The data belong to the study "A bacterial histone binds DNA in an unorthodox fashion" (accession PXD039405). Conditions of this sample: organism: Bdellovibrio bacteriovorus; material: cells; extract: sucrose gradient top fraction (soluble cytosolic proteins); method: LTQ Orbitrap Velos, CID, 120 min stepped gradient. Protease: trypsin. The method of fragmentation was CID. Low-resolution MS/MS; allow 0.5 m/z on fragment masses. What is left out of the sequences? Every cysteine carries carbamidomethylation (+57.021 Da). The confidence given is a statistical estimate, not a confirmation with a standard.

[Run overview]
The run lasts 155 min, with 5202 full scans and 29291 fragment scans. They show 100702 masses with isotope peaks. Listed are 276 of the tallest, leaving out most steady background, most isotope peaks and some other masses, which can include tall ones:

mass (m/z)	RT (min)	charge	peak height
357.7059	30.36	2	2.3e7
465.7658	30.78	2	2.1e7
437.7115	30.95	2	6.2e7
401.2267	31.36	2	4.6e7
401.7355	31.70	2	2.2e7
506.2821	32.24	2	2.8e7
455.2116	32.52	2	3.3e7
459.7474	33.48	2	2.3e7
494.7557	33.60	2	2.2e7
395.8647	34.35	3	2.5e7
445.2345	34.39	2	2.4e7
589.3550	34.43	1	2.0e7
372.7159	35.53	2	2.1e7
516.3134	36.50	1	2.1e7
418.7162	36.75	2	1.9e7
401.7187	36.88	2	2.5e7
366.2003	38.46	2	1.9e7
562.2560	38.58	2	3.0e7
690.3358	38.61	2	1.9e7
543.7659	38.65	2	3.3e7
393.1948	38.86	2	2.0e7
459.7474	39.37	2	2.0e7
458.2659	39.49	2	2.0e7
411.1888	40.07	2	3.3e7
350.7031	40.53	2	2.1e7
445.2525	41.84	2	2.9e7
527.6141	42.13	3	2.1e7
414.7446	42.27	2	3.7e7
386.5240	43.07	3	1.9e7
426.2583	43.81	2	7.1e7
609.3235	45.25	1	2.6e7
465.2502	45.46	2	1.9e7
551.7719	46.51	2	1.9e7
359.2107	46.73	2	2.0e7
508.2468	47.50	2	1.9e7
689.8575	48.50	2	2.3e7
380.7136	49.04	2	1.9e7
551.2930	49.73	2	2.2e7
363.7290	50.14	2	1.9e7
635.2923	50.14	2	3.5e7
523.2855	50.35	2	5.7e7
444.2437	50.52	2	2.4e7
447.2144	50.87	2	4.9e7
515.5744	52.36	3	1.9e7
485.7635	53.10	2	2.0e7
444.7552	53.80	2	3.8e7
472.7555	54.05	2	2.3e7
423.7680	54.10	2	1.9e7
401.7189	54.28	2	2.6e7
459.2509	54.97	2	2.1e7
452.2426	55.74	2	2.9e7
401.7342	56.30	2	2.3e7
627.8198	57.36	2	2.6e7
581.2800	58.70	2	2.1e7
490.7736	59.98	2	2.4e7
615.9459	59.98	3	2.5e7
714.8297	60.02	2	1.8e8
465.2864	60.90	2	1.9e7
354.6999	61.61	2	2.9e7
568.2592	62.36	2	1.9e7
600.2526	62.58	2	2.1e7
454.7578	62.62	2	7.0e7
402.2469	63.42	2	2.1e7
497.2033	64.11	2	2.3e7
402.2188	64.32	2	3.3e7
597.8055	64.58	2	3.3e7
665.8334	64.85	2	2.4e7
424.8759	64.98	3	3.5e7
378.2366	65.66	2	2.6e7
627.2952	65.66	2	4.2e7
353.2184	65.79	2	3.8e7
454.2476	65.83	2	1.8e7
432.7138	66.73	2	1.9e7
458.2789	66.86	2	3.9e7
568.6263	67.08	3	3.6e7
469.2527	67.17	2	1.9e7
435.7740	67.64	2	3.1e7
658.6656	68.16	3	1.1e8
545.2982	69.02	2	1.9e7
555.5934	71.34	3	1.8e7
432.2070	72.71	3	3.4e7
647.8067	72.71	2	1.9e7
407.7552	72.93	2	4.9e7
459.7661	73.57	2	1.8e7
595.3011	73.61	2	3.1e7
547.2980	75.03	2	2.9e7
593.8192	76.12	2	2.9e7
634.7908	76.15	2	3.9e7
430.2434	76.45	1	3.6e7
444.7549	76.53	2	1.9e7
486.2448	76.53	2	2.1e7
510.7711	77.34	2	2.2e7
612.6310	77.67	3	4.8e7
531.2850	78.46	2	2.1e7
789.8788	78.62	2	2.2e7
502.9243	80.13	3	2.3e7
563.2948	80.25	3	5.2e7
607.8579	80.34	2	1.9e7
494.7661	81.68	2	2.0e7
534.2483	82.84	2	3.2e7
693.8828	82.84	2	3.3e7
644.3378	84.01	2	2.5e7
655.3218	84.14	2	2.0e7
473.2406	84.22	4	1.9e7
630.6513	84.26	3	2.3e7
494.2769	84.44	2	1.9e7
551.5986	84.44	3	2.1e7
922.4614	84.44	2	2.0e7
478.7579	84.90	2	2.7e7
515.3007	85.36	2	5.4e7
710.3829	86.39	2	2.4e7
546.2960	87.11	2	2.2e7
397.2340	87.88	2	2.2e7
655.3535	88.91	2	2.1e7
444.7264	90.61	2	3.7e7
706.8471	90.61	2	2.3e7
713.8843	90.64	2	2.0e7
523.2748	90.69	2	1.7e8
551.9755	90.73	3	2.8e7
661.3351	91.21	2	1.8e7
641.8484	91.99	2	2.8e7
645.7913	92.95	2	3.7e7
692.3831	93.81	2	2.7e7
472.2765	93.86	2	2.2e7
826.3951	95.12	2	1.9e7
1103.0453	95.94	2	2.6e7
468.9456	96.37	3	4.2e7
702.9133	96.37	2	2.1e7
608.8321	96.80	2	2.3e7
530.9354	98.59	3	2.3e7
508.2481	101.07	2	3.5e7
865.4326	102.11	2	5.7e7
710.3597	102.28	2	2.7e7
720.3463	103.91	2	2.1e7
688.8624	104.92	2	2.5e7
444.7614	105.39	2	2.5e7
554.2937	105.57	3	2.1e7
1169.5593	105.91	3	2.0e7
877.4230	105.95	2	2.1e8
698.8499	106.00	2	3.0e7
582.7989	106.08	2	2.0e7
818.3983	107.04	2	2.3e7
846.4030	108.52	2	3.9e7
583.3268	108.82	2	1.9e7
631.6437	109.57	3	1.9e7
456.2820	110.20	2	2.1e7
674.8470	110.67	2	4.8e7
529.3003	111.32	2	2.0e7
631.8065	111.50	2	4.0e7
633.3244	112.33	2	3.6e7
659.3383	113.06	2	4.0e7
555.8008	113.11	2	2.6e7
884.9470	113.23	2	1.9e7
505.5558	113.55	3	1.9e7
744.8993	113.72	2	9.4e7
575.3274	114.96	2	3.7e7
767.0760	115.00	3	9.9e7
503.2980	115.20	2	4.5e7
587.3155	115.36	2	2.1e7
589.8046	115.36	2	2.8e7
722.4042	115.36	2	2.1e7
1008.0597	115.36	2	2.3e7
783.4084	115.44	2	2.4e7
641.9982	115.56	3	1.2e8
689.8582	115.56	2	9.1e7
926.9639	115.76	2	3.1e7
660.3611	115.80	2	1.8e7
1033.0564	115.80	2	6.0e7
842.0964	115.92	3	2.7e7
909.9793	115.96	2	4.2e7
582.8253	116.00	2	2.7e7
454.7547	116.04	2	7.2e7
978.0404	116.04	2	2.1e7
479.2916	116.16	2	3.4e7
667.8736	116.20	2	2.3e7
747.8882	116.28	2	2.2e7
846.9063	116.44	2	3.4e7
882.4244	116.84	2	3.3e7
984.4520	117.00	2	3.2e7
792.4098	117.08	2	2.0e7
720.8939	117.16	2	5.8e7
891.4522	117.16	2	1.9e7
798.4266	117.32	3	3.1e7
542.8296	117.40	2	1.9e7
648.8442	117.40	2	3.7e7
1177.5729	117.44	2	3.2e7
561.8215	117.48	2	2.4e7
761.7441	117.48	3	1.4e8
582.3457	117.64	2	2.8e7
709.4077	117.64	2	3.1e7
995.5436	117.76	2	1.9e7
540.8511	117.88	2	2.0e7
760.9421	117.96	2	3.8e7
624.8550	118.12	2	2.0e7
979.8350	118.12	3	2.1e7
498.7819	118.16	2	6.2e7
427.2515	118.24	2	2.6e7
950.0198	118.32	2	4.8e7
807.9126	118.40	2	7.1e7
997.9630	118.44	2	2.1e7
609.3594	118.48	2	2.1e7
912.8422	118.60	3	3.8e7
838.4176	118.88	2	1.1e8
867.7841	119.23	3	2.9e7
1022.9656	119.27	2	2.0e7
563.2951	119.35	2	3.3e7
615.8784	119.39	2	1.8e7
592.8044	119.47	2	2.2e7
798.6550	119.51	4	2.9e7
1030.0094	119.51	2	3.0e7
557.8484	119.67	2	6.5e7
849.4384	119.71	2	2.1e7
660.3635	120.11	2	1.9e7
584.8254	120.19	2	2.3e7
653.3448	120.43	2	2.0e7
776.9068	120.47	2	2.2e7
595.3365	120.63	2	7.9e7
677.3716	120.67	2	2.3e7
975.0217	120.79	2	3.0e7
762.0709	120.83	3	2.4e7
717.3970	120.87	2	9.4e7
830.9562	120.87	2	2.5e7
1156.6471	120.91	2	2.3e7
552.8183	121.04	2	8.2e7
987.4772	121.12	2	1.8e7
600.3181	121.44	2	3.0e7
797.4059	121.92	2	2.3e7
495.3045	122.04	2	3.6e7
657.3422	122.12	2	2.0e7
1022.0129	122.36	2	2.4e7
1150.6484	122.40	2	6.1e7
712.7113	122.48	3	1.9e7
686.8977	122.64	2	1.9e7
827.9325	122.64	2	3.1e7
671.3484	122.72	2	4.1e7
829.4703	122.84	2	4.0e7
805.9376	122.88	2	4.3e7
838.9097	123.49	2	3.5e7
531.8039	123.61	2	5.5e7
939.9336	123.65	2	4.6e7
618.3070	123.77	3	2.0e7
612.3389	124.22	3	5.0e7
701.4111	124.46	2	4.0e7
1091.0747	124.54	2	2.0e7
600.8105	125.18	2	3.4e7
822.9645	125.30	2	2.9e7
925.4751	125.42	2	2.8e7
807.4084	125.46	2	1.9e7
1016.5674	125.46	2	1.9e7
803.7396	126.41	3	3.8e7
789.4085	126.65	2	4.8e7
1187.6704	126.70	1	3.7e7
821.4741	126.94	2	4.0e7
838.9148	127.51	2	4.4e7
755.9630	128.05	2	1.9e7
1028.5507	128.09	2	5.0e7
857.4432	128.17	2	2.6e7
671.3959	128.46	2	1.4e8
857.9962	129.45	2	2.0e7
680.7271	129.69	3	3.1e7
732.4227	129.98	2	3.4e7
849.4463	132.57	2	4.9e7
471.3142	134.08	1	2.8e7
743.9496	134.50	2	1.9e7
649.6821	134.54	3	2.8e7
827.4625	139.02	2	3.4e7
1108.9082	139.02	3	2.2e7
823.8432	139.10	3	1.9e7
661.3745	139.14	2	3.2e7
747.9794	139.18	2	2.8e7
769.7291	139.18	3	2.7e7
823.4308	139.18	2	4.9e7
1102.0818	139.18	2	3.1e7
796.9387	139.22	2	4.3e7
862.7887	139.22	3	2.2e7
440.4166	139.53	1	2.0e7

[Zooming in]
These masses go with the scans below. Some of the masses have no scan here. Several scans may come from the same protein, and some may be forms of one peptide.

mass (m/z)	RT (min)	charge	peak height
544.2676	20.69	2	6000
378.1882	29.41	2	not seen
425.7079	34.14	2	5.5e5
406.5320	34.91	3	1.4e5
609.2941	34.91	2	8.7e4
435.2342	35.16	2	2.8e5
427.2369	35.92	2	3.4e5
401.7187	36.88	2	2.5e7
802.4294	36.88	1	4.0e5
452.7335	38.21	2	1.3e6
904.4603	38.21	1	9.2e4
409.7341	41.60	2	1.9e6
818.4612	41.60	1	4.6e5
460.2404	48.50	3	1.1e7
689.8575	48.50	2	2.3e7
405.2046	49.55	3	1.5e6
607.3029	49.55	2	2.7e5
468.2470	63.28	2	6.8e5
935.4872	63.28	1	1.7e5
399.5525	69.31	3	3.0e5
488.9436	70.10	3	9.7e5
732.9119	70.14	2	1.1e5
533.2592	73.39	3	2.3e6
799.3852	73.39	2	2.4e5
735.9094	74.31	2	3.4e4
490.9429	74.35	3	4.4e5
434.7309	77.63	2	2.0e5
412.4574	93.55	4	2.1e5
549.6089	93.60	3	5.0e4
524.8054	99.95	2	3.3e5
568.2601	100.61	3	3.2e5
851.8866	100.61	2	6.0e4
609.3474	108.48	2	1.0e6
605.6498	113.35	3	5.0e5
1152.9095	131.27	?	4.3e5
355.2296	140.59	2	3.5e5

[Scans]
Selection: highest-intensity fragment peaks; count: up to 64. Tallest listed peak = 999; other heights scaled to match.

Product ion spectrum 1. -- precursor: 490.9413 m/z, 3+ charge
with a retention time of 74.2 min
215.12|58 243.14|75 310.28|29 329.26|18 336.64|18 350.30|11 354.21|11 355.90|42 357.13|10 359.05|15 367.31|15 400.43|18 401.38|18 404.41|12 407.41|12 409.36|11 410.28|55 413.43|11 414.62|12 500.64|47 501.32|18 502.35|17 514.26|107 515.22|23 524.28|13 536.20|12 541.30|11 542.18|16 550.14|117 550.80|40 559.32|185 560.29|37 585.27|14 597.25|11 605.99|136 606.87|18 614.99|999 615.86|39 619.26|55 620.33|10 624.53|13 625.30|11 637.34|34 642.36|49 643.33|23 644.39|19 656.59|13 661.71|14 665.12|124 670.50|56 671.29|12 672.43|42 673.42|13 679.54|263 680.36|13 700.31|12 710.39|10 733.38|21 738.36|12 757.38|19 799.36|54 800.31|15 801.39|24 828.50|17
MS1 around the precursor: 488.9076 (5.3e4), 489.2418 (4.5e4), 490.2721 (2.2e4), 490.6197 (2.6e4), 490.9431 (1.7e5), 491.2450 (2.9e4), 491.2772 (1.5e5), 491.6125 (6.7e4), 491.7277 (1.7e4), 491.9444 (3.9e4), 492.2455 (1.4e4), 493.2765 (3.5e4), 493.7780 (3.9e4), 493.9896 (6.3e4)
Peak annotations:
y5	559.32
y6	672.43
y7	801.39
y10++	550.14
y11++	614.99
y12++	679.54
b2	243.14
b7	799.36
y11-H2O++	605.99
a2	215.12
a5	514.26
y5 M+1	560.29
y6 M+1	673.42
b7 M+1	800.31
Best candidate: LEEVAQELGQKVK 99%

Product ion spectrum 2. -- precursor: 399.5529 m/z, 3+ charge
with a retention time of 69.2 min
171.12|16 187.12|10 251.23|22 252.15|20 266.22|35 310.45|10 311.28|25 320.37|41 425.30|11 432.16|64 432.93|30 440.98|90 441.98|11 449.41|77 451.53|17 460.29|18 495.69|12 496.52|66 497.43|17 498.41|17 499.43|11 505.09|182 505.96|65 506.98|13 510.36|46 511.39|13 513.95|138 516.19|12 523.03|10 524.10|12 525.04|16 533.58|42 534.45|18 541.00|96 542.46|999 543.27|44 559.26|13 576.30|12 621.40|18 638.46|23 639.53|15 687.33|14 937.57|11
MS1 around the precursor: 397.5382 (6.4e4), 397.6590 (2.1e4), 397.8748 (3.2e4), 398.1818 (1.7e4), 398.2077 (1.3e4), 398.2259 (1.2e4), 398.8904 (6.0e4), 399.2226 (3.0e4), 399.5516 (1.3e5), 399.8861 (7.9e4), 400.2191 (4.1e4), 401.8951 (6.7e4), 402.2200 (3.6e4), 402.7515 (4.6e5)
Peak annotations:
y4	510.36
y5	638.46
y7++	449.41
y8++	513.95
y9++	542.46
y2-H2O	266.22
y7-NH3++	440.98
y8-H2O++	505.09
a4	432.16
y4 M+1	511.39
Best candidate: LGECVQLLHK 99%

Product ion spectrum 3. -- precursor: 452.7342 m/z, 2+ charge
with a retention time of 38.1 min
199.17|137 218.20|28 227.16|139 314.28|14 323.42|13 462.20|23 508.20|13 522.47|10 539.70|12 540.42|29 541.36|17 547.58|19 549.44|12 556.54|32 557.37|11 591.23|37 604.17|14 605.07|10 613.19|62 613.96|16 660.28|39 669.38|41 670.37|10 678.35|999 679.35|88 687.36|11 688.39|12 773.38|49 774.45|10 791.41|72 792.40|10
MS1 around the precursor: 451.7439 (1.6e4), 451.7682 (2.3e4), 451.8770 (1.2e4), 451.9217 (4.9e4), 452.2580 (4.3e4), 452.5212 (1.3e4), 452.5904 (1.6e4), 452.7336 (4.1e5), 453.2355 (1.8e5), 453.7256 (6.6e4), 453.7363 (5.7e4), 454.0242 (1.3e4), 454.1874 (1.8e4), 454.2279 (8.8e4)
Peak annotations:
y2	218.20
y4	462.20
y5	591.23
y6	678.35
y7	791.41
b2	227.16
b6	687.36
y6-H2O	660.28
y7-H2O	773.38
b5-H2O	540.42
b6-H2O	669.38
a2	199.17
b6-H2O M+1	670.37
y6 M+1	679.35
y7 M+1	792.40
Best candidate: ILSEDEAK 99%

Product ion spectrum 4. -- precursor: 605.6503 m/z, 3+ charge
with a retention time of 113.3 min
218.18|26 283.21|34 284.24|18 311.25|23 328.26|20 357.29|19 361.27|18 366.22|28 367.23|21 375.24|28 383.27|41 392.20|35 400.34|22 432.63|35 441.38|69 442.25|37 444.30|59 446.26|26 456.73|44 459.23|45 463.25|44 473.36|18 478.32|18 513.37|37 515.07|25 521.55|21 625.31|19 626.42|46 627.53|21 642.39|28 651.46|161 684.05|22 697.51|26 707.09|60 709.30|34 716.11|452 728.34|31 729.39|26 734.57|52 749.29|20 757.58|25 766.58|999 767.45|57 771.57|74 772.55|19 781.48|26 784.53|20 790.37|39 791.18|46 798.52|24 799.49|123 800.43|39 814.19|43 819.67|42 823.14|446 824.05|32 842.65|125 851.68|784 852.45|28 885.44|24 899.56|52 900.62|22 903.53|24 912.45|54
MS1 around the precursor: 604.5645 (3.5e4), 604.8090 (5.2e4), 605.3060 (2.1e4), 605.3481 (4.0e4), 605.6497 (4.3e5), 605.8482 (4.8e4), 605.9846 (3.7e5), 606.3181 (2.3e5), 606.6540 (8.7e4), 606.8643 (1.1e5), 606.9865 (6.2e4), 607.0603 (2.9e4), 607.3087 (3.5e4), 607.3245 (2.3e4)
Peak annotations:
y2	218.18
y4	444.30
y6	728.34
y8	912.45
y9++	513.37
y11++	651.46
y12++	716.11
y13++	766.58
y14++	823.14
y15++	851.68
b8	903.53
y15-H2O++	842.65
y7 or b14++	799.49
Best candidate: LGLTEEFILAM[+15.9949]HPEAK 99%

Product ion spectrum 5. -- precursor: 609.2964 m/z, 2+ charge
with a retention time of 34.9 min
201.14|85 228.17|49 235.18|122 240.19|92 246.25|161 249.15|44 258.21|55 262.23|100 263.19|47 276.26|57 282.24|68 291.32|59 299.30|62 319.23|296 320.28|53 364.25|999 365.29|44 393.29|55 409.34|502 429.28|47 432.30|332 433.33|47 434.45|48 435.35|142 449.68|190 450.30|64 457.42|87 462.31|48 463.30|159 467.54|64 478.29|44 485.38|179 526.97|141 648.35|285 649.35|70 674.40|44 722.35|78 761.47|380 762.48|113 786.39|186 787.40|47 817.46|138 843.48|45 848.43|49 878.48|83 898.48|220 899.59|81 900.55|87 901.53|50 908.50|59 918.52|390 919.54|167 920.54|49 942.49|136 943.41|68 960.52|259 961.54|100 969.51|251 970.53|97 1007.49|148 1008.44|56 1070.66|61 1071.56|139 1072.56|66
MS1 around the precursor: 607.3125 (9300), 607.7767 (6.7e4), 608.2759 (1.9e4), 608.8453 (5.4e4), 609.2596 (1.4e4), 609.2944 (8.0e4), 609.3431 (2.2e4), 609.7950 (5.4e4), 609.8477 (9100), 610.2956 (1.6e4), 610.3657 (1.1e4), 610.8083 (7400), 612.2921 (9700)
Peak annotations:
y2	276.26
y4	432.30
y6	648.35
y7	761.47
y8	898.48
y8++	449.68
y9	969.51
y9++	485.38
b2	249.15
b7	786.39
b8	843.48
b9	942.49
b10	1071.56
y2-H2O	258.21
a4	429.28
y4 M+1	433.33
y6 M+1	649.35
y7 M+1	762.48
b7 M+1	787.40
y8 M+1	899.59
b9 M+1	943.41
y9 M+1	970.53
b10 M+1	1072.56
Best candidate: TM[+15.9949]AHLTDGVEK 99%

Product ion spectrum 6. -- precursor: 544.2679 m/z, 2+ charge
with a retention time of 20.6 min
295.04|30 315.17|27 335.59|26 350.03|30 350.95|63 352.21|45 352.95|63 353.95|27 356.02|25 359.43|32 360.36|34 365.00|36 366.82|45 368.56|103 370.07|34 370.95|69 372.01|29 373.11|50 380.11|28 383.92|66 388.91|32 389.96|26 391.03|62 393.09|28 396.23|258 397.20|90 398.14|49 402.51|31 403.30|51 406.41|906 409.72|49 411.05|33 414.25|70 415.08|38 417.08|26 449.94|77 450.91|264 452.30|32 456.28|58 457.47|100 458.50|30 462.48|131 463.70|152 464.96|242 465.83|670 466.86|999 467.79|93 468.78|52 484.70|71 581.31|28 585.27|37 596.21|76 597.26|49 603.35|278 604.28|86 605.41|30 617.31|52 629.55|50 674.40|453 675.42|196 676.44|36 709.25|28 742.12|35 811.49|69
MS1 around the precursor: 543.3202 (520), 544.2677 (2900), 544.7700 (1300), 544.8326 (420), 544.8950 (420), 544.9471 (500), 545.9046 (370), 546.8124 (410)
Peak annotations: none made
Best candidate: unidentified

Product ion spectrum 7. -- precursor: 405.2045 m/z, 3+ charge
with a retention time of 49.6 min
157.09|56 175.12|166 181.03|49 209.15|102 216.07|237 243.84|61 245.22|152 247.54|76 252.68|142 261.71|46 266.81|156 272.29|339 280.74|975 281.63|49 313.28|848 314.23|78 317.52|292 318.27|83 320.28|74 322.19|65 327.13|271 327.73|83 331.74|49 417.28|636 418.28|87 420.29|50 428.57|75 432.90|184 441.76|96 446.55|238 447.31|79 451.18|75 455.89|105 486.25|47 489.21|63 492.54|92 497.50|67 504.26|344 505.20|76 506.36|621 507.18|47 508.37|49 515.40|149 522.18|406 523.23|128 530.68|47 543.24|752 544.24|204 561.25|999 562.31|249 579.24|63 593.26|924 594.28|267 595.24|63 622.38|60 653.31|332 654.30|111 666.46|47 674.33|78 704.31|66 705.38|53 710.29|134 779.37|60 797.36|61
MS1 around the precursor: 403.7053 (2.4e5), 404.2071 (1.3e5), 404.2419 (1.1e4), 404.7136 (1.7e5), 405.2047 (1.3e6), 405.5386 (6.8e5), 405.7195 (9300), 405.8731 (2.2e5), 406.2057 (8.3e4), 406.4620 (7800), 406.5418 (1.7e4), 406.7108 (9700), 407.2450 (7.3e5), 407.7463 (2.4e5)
Peak annotations:
y1	175.12
y3	417.28
y3++	209.15
y4	504.26
y5	561.25
y9++	515.40
b3	322.19
b4	451.18
b5	522.18
b5++	261.71
b6	653.31
b6++	327.13
b7	710.29
b8	797.36
b9++	455.89
y4-H2O	486.25
y6-H2O	674.33
b6-H2O++	318.27
b8-H2O	779.37
y4++ or b5-H2O++	252.68
y8++ or b9-H2O++	446.55
y3 M+1	418.28
y4 M+1	505.20
b5 M+1	523.23
y5 M+1	562.31
b6 M+1	654.30
Best candidate: AIHEAMGSLER 99%

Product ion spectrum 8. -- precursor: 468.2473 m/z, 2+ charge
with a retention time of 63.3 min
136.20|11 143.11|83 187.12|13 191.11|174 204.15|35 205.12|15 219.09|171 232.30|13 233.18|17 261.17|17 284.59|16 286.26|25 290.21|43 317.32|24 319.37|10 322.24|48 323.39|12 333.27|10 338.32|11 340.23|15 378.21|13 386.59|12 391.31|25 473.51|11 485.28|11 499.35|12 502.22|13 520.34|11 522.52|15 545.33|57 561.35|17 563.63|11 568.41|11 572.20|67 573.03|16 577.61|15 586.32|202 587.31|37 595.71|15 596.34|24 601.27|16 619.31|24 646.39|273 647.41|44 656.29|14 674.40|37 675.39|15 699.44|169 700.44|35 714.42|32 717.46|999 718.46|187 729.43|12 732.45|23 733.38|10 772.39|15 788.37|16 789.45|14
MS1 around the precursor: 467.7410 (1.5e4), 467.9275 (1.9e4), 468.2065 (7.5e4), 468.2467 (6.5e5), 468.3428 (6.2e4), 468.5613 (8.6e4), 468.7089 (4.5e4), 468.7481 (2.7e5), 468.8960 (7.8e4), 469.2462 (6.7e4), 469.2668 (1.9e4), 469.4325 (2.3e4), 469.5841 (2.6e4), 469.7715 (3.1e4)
Peak annotations:
y2	204.15
y3	317.32
y5	545.33
y6	646.39
y7	717.46
b2	219.09
b3	290.21
b4	391.31
b6	619.31
b7	732.45
y7-H2O	699.44
b7-H2O	714.42
a2	191.11
y6 M+1	647.41
y7 M+1	718.46
b7 M+1	733.38
Best candidate: SMATEVIGK 99%

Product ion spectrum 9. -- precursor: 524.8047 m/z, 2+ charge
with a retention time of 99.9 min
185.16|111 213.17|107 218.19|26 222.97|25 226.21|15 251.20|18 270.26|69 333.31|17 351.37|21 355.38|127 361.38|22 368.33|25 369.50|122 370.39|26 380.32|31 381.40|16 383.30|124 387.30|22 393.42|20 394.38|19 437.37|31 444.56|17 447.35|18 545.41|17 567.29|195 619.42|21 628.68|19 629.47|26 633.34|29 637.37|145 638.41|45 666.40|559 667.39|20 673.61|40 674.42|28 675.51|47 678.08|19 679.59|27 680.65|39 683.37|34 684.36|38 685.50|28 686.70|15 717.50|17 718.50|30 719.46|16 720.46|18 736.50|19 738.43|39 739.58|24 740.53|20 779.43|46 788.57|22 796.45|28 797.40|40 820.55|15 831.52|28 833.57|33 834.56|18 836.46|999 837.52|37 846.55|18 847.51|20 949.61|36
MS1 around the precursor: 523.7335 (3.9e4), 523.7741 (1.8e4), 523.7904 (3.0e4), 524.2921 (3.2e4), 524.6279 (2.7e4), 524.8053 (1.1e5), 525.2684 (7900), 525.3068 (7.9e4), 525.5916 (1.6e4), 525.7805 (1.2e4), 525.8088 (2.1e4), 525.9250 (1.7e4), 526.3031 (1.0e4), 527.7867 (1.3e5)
Peak annotations:
y2	218.19
y5	567.29
y6	666.40
y7	779.43
y8	836.46
y9	949.61
b2	213.17
b3	270.26
b4	383.30
b6	629.47
b8	831.52
a2	185.16
a4	355.38
y6 M+1	667.39
y8 M+1	837.52
Best candidate: VIGIVFSDAK 99%

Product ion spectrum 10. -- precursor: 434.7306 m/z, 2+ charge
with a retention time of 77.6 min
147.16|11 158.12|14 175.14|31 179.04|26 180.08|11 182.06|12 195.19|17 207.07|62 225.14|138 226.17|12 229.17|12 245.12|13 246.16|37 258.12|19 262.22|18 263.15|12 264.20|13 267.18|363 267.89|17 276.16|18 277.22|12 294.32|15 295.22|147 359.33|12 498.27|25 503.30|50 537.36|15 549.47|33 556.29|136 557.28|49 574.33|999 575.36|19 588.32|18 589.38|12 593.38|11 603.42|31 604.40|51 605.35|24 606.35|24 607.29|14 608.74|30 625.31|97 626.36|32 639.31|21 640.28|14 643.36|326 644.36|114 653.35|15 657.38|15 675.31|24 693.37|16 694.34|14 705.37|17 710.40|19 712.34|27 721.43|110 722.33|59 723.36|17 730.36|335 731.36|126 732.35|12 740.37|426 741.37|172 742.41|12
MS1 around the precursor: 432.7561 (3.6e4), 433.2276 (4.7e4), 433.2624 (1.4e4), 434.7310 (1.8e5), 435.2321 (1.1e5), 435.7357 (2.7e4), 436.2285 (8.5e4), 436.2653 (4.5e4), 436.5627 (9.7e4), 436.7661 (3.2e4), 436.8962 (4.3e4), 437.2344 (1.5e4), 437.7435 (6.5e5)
Peak annotations:
y4	503.30
y5	574.33
y6	721.43
b2	295.22
b6	722.33
y5-H2O	556.29
a2	267.18
b6 M+1	723.36
Best candidate: FFANLEK 98%

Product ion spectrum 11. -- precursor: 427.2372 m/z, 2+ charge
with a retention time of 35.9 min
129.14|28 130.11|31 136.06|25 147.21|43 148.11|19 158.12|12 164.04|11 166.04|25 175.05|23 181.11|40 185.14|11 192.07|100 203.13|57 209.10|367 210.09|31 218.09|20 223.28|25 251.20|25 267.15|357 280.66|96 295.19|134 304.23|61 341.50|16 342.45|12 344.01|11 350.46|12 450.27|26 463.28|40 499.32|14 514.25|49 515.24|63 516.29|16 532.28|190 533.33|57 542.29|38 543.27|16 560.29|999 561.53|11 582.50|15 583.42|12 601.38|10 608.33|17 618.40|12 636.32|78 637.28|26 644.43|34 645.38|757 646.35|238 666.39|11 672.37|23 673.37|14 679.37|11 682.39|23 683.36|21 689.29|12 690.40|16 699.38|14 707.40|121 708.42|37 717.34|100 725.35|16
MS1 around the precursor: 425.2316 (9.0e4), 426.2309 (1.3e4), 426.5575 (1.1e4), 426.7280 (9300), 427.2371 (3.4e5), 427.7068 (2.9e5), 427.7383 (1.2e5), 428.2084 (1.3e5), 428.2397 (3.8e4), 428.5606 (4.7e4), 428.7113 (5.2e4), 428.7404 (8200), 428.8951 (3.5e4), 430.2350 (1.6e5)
Peak annotations:
y1	147.21
y4	532.28
y4++	267.15
y5	645.38
b2	209.10
b4	450.27
b5	636.32
b6	707.40
y1-H2O	129.14
y1-NH3	130.11
y4-H2O	514.25
y4-NH3	515.24
b2-NH3	192.07
b3-H2O	304.23
a2	181.11
y4-NH3 M+1	516.29
y4 M+1	533.33
b5 M+1	637.28
y5 M+1	646.35
b6 M+1	708.42
Best candidate: AHIQWAK 99%

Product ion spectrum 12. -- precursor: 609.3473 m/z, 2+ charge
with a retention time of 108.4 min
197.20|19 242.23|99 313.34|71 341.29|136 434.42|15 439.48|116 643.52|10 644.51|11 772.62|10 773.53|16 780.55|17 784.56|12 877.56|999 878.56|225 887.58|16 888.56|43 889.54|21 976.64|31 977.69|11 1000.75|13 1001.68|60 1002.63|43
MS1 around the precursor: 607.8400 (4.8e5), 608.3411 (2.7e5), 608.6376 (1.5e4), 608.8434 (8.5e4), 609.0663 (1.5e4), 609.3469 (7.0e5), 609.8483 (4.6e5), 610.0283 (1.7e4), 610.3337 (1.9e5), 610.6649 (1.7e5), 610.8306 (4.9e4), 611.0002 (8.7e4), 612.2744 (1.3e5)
Peak annotations:
y4	434.42
y8	877.56
y8++	439.48
y9	976.64
b3	242.23
b4	341.29
b8	784.56
a4	313.34
y8 M+1	878.56
y9 M+1	977.69
Best candidate: GALVPFAQSLSK 90%

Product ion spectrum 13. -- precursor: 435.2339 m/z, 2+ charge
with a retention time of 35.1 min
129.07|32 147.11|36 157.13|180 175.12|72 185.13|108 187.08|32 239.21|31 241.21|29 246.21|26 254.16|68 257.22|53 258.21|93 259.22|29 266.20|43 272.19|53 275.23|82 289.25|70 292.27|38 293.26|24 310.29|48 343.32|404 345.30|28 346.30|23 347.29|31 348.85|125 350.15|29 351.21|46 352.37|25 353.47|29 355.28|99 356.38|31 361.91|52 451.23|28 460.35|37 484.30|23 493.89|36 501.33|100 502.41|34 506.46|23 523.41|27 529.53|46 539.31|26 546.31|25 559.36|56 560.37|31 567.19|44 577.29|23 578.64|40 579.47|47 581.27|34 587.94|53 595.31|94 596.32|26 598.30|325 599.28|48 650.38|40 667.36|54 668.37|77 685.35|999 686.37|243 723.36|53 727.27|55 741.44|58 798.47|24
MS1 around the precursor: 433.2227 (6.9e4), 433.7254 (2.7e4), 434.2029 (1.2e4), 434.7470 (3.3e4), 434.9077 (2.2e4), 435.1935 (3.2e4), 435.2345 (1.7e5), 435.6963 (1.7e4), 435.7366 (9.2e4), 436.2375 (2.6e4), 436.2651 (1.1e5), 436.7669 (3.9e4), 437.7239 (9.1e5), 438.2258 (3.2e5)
Peak annotations:
y1	147.11
y2	275.23
y4	598.30
y5	685.35
y5++	343.32
y6	798.47
b2	185.13
b3	272.19
b5	595.31
b6	723.36
y1-H2O	129.07
y2-H2O	257.22
y2-NH3	258.21
y4-NH3	581.27
y5-H2O	667.36
y5-NH3	668.37
b3-H2O	254.16
b5-H2O	577.29
a2	157.13
b5 M+1	596.32
y4 M+1	599.28
y5 M+1	686.37
Best candidate: ALSWHQK 85%; alternatively something else 15%

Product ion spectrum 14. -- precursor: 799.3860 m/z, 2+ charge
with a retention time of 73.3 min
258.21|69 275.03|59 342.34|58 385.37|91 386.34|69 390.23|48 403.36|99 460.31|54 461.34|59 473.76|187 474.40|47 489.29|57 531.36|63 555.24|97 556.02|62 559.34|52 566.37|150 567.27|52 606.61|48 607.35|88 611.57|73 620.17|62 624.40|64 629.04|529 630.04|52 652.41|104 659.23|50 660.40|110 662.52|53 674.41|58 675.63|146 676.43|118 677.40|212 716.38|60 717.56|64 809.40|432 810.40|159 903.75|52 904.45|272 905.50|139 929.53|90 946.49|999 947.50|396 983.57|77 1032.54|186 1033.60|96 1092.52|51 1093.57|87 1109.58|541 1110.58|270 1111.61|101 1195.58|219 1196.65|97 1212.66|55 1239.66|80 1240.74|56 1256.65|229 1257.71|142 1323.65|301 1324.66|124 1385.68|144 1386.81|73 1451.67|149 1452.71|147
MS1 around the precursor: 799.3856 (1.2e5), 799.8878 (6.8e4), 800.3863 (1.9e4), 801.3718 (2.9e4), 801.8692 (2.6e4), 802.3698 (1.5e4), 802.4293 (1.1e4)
Peak annotations:
y3	403.36
y4	566.37
y6	809.40
y7	946.49
y7++	473.76
y8	1109.58
y8++	555.24
y9	1256.65
y9++	629.04
y10	1385.68
b3	342.34
b4	489.29
b5	652.41
b7	904.45
b8	1032.54
b9	1195.58
b10	1323.65
b11	1451.67
y2-NH3	258.21
y5-NH3	677.40
y7-NH3	929.53
y8-NH3	1092.52
y9-NH3	1239.66
a4	461.34
a5	624.40
y4 M+1	567.27
y6 M+1	810.40
b7 M+1	905.50
y7 M+1	947.50
b8 M+1	1033.60
y8 M+1	1110.58
b9 M+1	1196.65
y9-NH3 M+1	1240.74
y9 M+1	1257.71
b10 M+1	1324.66
y10 M+1	1386.81
b11 M+1	1452.71
Best candidate: VLEFYHDQYQQK 99%

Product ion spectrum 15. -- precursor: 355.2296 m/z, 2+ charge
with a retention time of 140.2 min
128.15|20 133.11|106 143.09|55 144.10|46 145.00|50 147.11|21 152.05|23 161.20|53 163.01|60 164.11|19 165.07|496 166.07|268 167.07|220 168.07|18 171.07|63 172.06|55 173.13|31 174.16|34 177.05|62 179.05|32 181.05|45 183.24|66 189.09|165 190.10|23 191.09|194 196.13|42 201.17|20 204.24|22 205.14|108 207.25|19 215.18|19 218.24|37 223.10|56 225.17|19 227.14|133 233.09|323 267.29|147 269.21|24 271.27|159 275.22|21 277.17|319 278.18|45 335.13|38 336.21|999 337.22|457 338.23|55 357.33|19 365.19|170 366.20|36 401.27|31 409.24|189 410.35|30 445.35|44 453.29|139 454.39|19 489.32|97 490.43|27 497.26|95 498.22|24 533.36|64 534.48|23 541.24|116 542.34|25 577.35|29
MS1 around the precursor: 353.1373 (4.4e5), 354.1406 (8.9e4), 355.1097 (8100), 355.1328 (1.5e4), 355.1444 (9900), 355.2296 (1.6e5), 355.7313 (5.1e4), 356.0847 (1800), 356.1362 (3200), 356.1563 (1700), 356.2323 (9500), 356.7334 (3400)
Peak annotations: none made
Best candidate: no reliable match

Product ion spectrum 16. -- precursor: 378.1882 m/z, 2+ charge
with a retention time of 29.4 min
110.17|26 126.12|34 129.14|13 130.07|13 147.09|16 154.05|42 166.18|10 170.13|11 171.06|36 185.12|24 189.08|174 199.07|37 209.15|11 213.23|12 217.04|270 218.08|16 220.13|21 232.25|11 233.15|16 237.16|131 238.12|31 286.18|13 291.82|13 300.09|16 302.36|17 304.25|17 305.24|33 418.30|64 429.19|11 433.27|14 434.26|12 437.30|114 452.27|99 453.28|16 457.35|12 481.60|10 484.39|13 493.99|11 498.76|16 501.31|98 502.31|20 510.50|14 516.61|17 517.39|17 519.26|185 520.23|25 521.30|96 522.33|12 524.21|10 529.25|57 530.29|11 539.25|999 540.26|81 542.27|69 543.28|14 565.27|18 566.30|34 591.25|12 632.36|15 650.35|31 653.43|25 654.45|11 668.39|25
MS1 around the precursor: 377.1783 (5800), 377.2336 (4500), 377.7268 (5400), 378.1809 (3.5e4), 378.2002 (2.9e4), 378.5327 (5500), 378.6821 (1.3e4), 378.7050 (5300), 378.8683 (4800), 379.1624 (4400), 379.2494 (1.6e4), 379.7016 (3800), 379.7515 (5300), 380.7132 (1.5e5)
Peak annotations: none made
Best candidate: no confident match

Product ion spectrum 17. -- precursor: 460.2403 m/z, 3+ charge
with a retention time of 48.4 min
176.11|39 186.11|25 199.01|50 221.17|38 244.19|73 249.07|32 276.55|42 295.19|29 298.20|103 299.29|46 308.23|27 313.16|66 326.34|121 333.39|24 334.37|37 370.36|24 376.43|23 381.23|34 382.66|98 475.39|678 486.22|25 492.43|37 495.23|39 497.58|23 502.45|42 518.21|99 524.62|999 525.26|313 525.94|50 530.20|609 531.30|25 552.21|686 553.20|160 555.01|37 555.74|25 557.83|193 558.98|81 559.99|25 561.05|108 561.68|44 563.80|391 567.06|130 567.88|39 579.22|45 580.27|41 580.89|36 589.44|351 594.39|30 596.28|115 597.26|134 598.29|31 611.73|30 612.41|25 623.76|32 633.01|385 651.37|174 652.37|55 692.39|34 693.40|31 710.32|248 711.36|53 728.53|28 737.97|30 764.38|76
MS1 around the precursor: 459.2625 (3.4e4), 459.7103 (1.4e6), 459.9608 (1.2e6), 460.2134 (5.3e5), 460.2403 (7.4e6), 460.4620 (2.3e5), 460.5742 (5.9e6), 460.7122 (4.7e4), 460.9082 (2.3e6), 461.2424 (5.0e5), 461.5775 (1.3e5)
Peak annotations:
y2	244.19
y3	381.23
y4	495.23
y5	552.21
y6	651.37
y6++	326.34
y7	764.38
y7++	382.66
y8+++	298.20
y9++	475.39
y10++	524.62
y11++	589.44
y12++	633.01
b7-H2O	597.26
b8-H2O	710.32
y5 M+1	553.20
b7-H2O M+1	598.29
y6 M+1	652.37
b8-H2O M+1	711.36
Best candidate: GGSEVGQLVGNHPK 99%

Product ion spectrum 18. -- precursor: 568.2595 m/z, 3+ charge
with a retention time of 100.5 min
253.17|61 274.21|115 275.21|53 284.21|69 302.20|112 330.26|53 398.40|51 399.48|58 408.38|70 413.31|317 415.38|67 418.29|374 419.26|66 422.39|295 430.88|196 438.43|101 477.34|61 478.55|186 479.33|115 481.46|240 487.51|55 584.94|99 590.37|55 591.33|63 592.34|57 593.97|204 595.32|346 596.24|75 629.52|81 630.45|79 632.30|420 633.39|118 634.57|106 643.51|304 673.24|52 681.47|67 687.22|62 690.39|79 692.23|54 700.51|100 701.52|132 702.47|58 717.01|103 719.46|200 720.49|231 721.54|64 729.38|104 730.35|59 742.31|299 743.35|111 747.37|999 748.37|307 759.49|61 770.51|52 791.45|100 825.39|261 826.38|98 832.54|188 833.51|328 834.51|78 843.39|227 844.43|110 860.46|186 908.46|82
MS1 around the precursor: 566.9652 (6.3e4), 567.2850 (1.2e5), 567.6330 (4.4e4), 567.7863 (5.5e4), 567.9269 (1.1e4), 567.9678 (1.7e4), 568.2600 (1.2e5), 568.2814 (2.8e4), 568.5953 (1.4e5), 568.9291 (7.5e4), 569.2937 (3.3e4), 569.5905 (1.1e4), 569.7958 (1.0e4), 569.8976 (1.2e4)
Peak annotations:
y3	418.29
y5	632.30
y6	747.37
y7	860.46
y7++	430.88
y8++	481.46
b2	253.17
b6	595.32
b7	742.31
b8	843.39
b8++	422.39
b11++	593.97
b12++	643.51
b13++	700.51
y6-H2O	729.38
y13-H2O++	717.01
b8-H2O	825.39
b8-H2O++	413.31
b11-H2O++	584.94
y3 M+1	419.26
b6 M+1	596.24
y5 M+1	633.39
b7 M+1	743.35
y6 M+1	748.37
b8-H2O M+1	826.38
b8 M+1	844.43
Best candidate: DHGADVFTLDDVNER 99%

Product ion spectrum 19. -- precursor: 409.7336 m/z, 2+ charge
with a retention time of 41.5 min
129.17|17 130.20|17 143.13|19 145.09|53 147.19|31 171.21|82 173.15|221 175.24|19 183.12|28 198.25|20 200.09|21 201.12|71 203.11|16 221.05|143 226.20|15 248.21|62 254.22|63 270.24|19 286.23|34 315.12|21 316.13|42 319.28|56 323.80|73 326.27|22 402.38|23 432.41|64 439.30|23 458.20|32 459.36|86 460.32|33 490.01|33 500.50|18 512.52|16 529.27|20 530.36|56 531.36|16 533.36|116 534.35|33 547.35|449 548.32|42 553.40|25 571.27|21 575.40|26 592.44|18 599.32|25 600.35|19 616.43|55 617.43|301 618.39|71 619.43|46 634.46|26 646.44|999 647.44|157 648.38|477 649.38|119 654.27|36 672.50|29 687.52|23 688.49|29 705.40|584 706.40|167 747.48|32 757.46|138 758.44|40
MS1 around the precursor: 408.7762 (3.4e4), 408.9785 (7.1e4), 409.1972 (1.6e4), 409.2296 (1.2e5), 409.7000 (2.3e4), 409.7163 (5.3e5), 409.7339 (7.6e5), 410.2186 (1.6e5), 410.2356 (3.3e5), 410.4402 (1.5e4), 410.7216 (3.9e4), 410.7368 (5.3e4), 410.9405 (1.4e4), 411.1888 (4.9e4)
Peak annotations:
y1	147.19
y2	248.21
y3	319.28
y4	432.41
y5	547.35
y6	646.44
y7	747.48
b2	173.15
b6	571.27
b7	672.50
y5-NH3	530.36
b3-H2O	254.22
b6-H2O	553.40
a2	145.09
y5-NH3 M+1	531.36
y5 M+1	548.32
y6 M+1	647.44
Best candidate: ATVDIATK 99%

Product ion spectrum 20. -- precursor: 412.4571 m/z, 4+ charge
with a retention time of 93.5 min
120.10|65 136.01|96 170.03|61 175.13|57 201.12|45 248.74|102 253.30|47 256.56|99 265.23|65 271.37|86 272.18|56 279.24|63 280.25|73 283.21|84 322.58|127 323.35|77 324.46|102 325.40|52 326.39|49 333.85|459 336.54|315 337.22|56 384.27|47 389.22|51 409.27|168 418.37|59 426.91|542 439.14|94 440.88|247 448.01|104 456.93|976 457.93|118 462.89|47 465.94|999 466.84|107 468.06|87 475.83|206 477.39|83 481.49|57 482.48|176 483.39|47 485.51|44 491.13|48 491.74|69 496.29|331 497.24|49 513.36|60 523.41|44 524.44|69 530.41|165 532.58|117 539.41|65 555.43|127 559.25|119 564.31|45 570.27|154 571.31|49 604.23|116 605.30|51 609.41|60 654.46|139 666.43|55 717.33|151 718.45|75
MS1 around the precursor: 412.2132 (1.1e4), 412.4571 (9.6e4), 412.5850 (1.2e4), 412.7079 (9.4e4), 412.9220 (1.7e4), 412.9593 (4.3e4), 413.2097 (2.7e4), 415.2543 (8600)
Peak annotations:
y1	175.13
y3	409.27
y4	496.29
y4++	248.74
y5	609.41
y6	666.43
y6++	333.85
y7++	384.27
y7+++	256.56
y8++	465.94
y9++	539.41
b5	570.27
b6	717.33
b7++	440.88
y8-H2O++	456.93
b4-H2O	439.14
imm(F)	120.10
imm(Y)	136.01
y4 M+1	497.24
b5 M+1	571.31
b6 M+1	718.45
Best candidate: GFHDIFYTGLSPHR 99%

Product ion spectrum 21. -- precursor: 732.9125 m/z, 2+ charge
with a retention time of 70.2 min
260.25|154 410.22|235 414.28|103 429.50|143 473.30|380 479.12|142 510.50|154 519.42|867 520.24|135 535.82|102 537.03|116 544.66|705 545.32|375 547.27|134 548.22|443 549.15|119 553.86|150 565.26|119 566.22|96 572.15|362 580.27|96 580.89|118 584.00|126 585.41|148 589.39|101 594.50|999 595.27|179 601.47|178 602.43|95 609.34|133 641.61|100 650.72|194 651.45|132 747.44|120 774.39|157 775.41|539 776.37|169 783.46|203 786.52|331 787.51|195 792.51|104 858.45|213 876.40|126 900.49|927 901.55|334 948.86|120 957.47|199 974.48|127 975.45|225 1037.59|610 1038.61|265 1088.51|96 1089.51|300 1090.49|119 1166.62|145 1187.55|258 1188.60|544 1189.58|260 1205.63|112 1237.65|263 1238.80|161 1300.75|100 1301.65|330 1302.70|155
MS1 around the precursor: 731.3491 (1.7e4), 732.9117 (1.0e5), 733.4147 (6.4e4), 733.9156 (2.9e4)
Peak annotations:
y2	260.25
y4	473.30
y7	786.52
y8	900.49
y9	1037.59
y9++	519.42
y10	1166.62
y10++	584.00
y11	1237.65
b5	565.26
b7	792.51
b10++	553.86
b11	1205.63
b4-H2O	410.22
b5-H2O	547.27
b5-NH3	548.22
b7-H2O	774.39
b8-NH3	876.40
b9-H2O	974.48
b9-NH3	975.45
b10-H2O	1088.51
b10-NH3	1089.51
b11-H2O	1187.55
b11-NH3	1188.60
b12-H2O	1300.75
b12-NH3	1301.65
b5-NH3 M+1	549.15
y7 M+1	787.51
y8 M+1	901.55
y9 M+1	1038.61
b10-NH3 M+1	1090.49
b11-NH3 M+1	1189.58
y11 M+1	1238.80
b12-NH3 M+1	1302.70
Best candidate: QVAEHNITVNVLK 99%

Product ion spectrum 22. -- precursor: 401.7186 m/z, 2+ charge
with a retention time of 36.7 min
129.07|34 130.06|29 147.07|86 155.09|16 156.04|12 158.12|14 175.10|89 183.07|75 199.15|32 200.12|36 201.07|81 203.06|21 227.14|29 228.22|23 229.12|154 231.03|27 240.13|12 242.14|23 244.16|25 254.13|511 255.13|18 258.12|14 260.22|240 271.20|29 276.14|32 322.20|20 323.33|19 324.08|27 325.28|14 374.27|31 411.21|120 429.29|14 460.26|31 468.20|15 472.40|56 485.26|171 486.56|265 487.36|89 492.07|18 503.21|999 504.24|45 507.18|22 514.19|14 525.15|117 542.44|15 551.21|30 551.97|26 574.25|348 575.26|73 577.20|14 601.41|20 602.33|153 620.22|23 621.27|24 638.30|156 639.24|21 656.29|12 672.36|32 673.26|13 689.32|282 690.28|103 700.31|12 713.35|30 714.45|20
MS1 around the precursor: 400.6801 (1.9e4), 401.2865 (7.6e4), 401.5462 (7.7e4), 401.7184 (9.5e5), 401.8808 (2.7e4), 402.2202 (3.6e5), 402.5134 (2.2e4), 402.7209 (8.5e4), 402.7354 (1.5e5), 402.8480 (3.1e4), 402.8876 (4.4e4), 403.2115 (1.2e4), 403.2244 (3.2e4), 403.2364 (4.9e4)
Peak annotations:
y1	147.07
y2	260.22
y3	374.27
y4	503.21
y5	602.33
b2	201.07
y1-H2O	129.07
y2-H2O	242.14
y4-H2O	485.26
b2-H2O	183.07
b4-H2O	411.21
b5-H2O	525.15
b6-H2O	638.30
y4 M+1	504.24
Best candidate: EAVENLK 98%

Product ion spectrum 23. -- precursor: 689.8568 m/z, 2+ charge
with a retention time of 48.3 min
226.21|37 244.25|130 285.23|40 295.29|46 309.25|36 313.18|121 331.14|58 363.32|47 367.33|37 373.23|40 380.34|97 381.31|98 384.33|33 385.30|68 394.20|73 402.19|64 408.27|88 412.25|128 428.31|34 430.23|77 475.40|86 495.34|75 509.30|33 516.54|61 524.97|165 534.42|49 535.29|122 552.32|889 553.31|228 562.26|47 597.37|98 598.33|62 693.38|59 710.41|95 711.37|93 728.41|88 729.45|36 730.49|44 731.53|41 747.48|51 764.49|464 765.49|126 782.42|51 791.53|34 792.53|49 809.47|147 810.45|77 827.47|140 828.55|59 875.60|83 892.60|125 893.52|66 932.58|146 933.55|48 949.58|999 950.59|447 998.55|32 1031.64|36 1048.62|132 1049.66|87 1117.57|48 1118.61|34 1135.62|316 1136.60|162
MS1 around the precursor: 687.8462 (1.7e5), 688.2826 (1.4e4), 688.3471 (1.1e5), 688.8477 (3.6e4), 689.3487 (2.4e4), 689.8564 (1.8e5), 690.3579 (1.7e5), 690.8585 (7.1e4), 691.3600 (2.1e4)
The same neutral mass as scan 17, at another charge and at about the same time. Shared peaks include scan 17's y2, y3, y4, y5, y7, y9++ and y10++.
Peak annotations:
y2	244.25
y3	381.31
y4	495.34
y5	552.32
y7	764.49
y8	892.60
y9	949.58
y9++	475.40
y10	1048.62
y10++	524.97
b4	331.14
b5	430.23
b8	728.41
b9	827.47
b11	998.55
b12	1135.62
y2-H2O	226.21
y3-H2O	363.32
y5-H2O	534.42
y5-NH3	535.29
y7-NH3	747.48
y8-NH3	875.60
y9-NH3	932.58
y10-NH3	1031.64
b4-H2O	313.18
b5-H2O	412.25
b7-H2O	597.37
b8-H2O	710.41
b9-H2O	809.47
b12-H2O	1117.57
a5	402.19
y5 M+1	553.31
b8 M+1	729.45
y7 M+1	765.49
b9 M+1	828.55
y8 M+1	893.52
y9-NH3 M+1	933.55
y9 M+1	950.59
y10 M+1	1049.66
b12 M+1	1136.60
Best candidate: GGSEVGQLVGNHPK 99%

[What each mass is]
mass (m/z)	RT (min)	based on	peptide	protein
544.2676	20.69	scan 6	unknown	-
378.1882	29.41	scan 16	unknown	-
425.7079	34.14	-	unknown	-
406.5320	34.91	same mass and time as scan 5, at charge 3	TM[+15.9949]AHLTDGVEK	Flagellar motor stator protein MotA (A0A1Z3N593)
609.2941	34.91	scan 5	TM[+15.9949]AHLTDGVEK	Flagellar motor stator protein MotA (A0A1Z3N593)
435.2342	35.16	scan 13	ALSWHQK	Acetyl-CoA hydrolase/transferase family protein (Q6MMK7)
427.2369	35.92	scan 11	AHIQWAK	hutG
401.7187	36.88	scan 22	EAVENLK	fabG
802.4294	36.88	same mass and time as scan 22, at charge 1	EAVENLK	fabG
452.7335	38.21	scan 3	ILSEDEAK	Methyl-accepting chemotaxis protein (Q6MIQ9)
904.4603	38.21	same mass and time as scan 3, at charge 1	ILSEDEAK	Methyl-accepting chemotaxis protein (Q6MIQ9)
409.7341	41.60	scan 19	ATVDIATK	Methyl-accepting chemotaxis protein (Q6MIQ9)
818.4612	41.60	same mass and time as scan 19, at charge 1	ATVDIATK	Methyl-accepting chemotaxis protein (Q6MIQ9)
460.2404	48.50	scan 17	GGSEVGQLVGNHPK	Thioredoxin (A0A1Z3N778)
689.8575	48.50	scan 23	GGSEVGQLVGNHPK	Thioredoxin (A0A1Z3N778)
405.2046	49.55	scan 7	AIHEAMGSLER	Methyl-accepting chemotaxis protein (Q6MIQ9)
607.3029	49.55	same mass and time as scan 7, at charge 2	AIHEAMGSLER	Methyl-accepting chemotaxis protein (Q6MIQ9)
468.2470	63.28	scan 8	SMATEVIGK	Methyl-accepting chemotaxis protein (Q6MIQ9)
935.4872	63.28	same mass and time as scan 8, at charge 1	SMATEVIGK	Methyl-accepting chemotaxis protein (Q6MIQ9)
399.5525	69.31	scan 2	LGECVQLLHK	hutG
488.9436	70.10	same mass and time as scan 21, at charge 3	QVAEHNITVNVLK	fabG
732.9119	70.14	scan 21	QVAEHNITVNVLK	fabG
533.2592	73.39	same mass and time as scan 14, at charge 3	VLEFYHDQYQQK	Methyl-accepting chemotaxis protein (Q6MIQ9)
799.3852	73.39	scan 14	VLEFYHDQYQQK	Methyl-accepting chemotaxis protein (Q6MIQ9)
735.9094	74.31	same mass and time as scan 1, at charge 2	LEEVAQELGQKVK	a variant or close relative of Thioredoxin (A0A1Z3N778)
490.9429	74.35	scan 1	LEEVAQELGQKVK	a variant or close relative of Thioredoxin (A0A1Z3N778)
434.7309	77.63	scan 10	FFANLEK	Acetyl-CoA hydrolase/transferase family protein (Q6MMK7)
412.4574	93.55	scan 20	GFHDIFYTGLSPHR	Acetyl-CoA hydrolase/transferase family protein (Q6MMK7)
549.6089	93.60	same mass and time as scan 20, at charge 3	GFHDIFYTGLSPHR	Acetyl-CoA hydrolase/transferase family protein (Q6MMK7)
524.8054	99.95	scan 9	VIGIVFSDAK	Acetyl-CoA hydrolase/transferase family protein (Q6MMK7)
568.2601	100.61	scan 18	DHGADVFTLDDVNER	hutG
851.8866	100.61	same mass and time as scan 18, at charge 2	DHGADVFTLDDVNER	hutG
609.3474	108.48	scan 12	GALVPFAQSLSK	fabG
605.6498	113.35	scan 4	LGLTEEFILAM[+15.9949]HPEAK	fabG
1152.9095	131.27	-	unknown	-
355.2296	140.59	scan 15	unknown	-

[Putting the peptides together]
- Scans 1, 17 and 23: 2 peptides of Thioredoxin (B9G79_06925, A0A1Z3N778) or of its close relatives.
- Scans 2, 11 and 18: 3 peptides of Formimidoylglutamase (hutG, Q6MM35). These scans cover residues 23-32 and 200-221 of its 319 residues.
- Scans 3, 7, 8, 14 and 19: 5 peptides of Methyl-accepting chemotaxis protein (Bd3092, Q6MIQ9). These scans cover residues 52-79, 432-442 and 474-482 of its 484 residues.
- Scans 4, 12, 21 and 22: 4 peptides of 3-ketoacyl-acyl carrier protein reductase (fabG, Q6MQQ5). These scans cover residues 163-203 and 207-213 of its 250 residues.
- Scans 9, 10, 13 and 20: 4 peptides of Acetyl-CoA hydrolase/transferase family protein (Bd1620, Q6MMK7). These scans cover residues 174-187, 211-220, 321-327 and 481-487 of its 495 residues.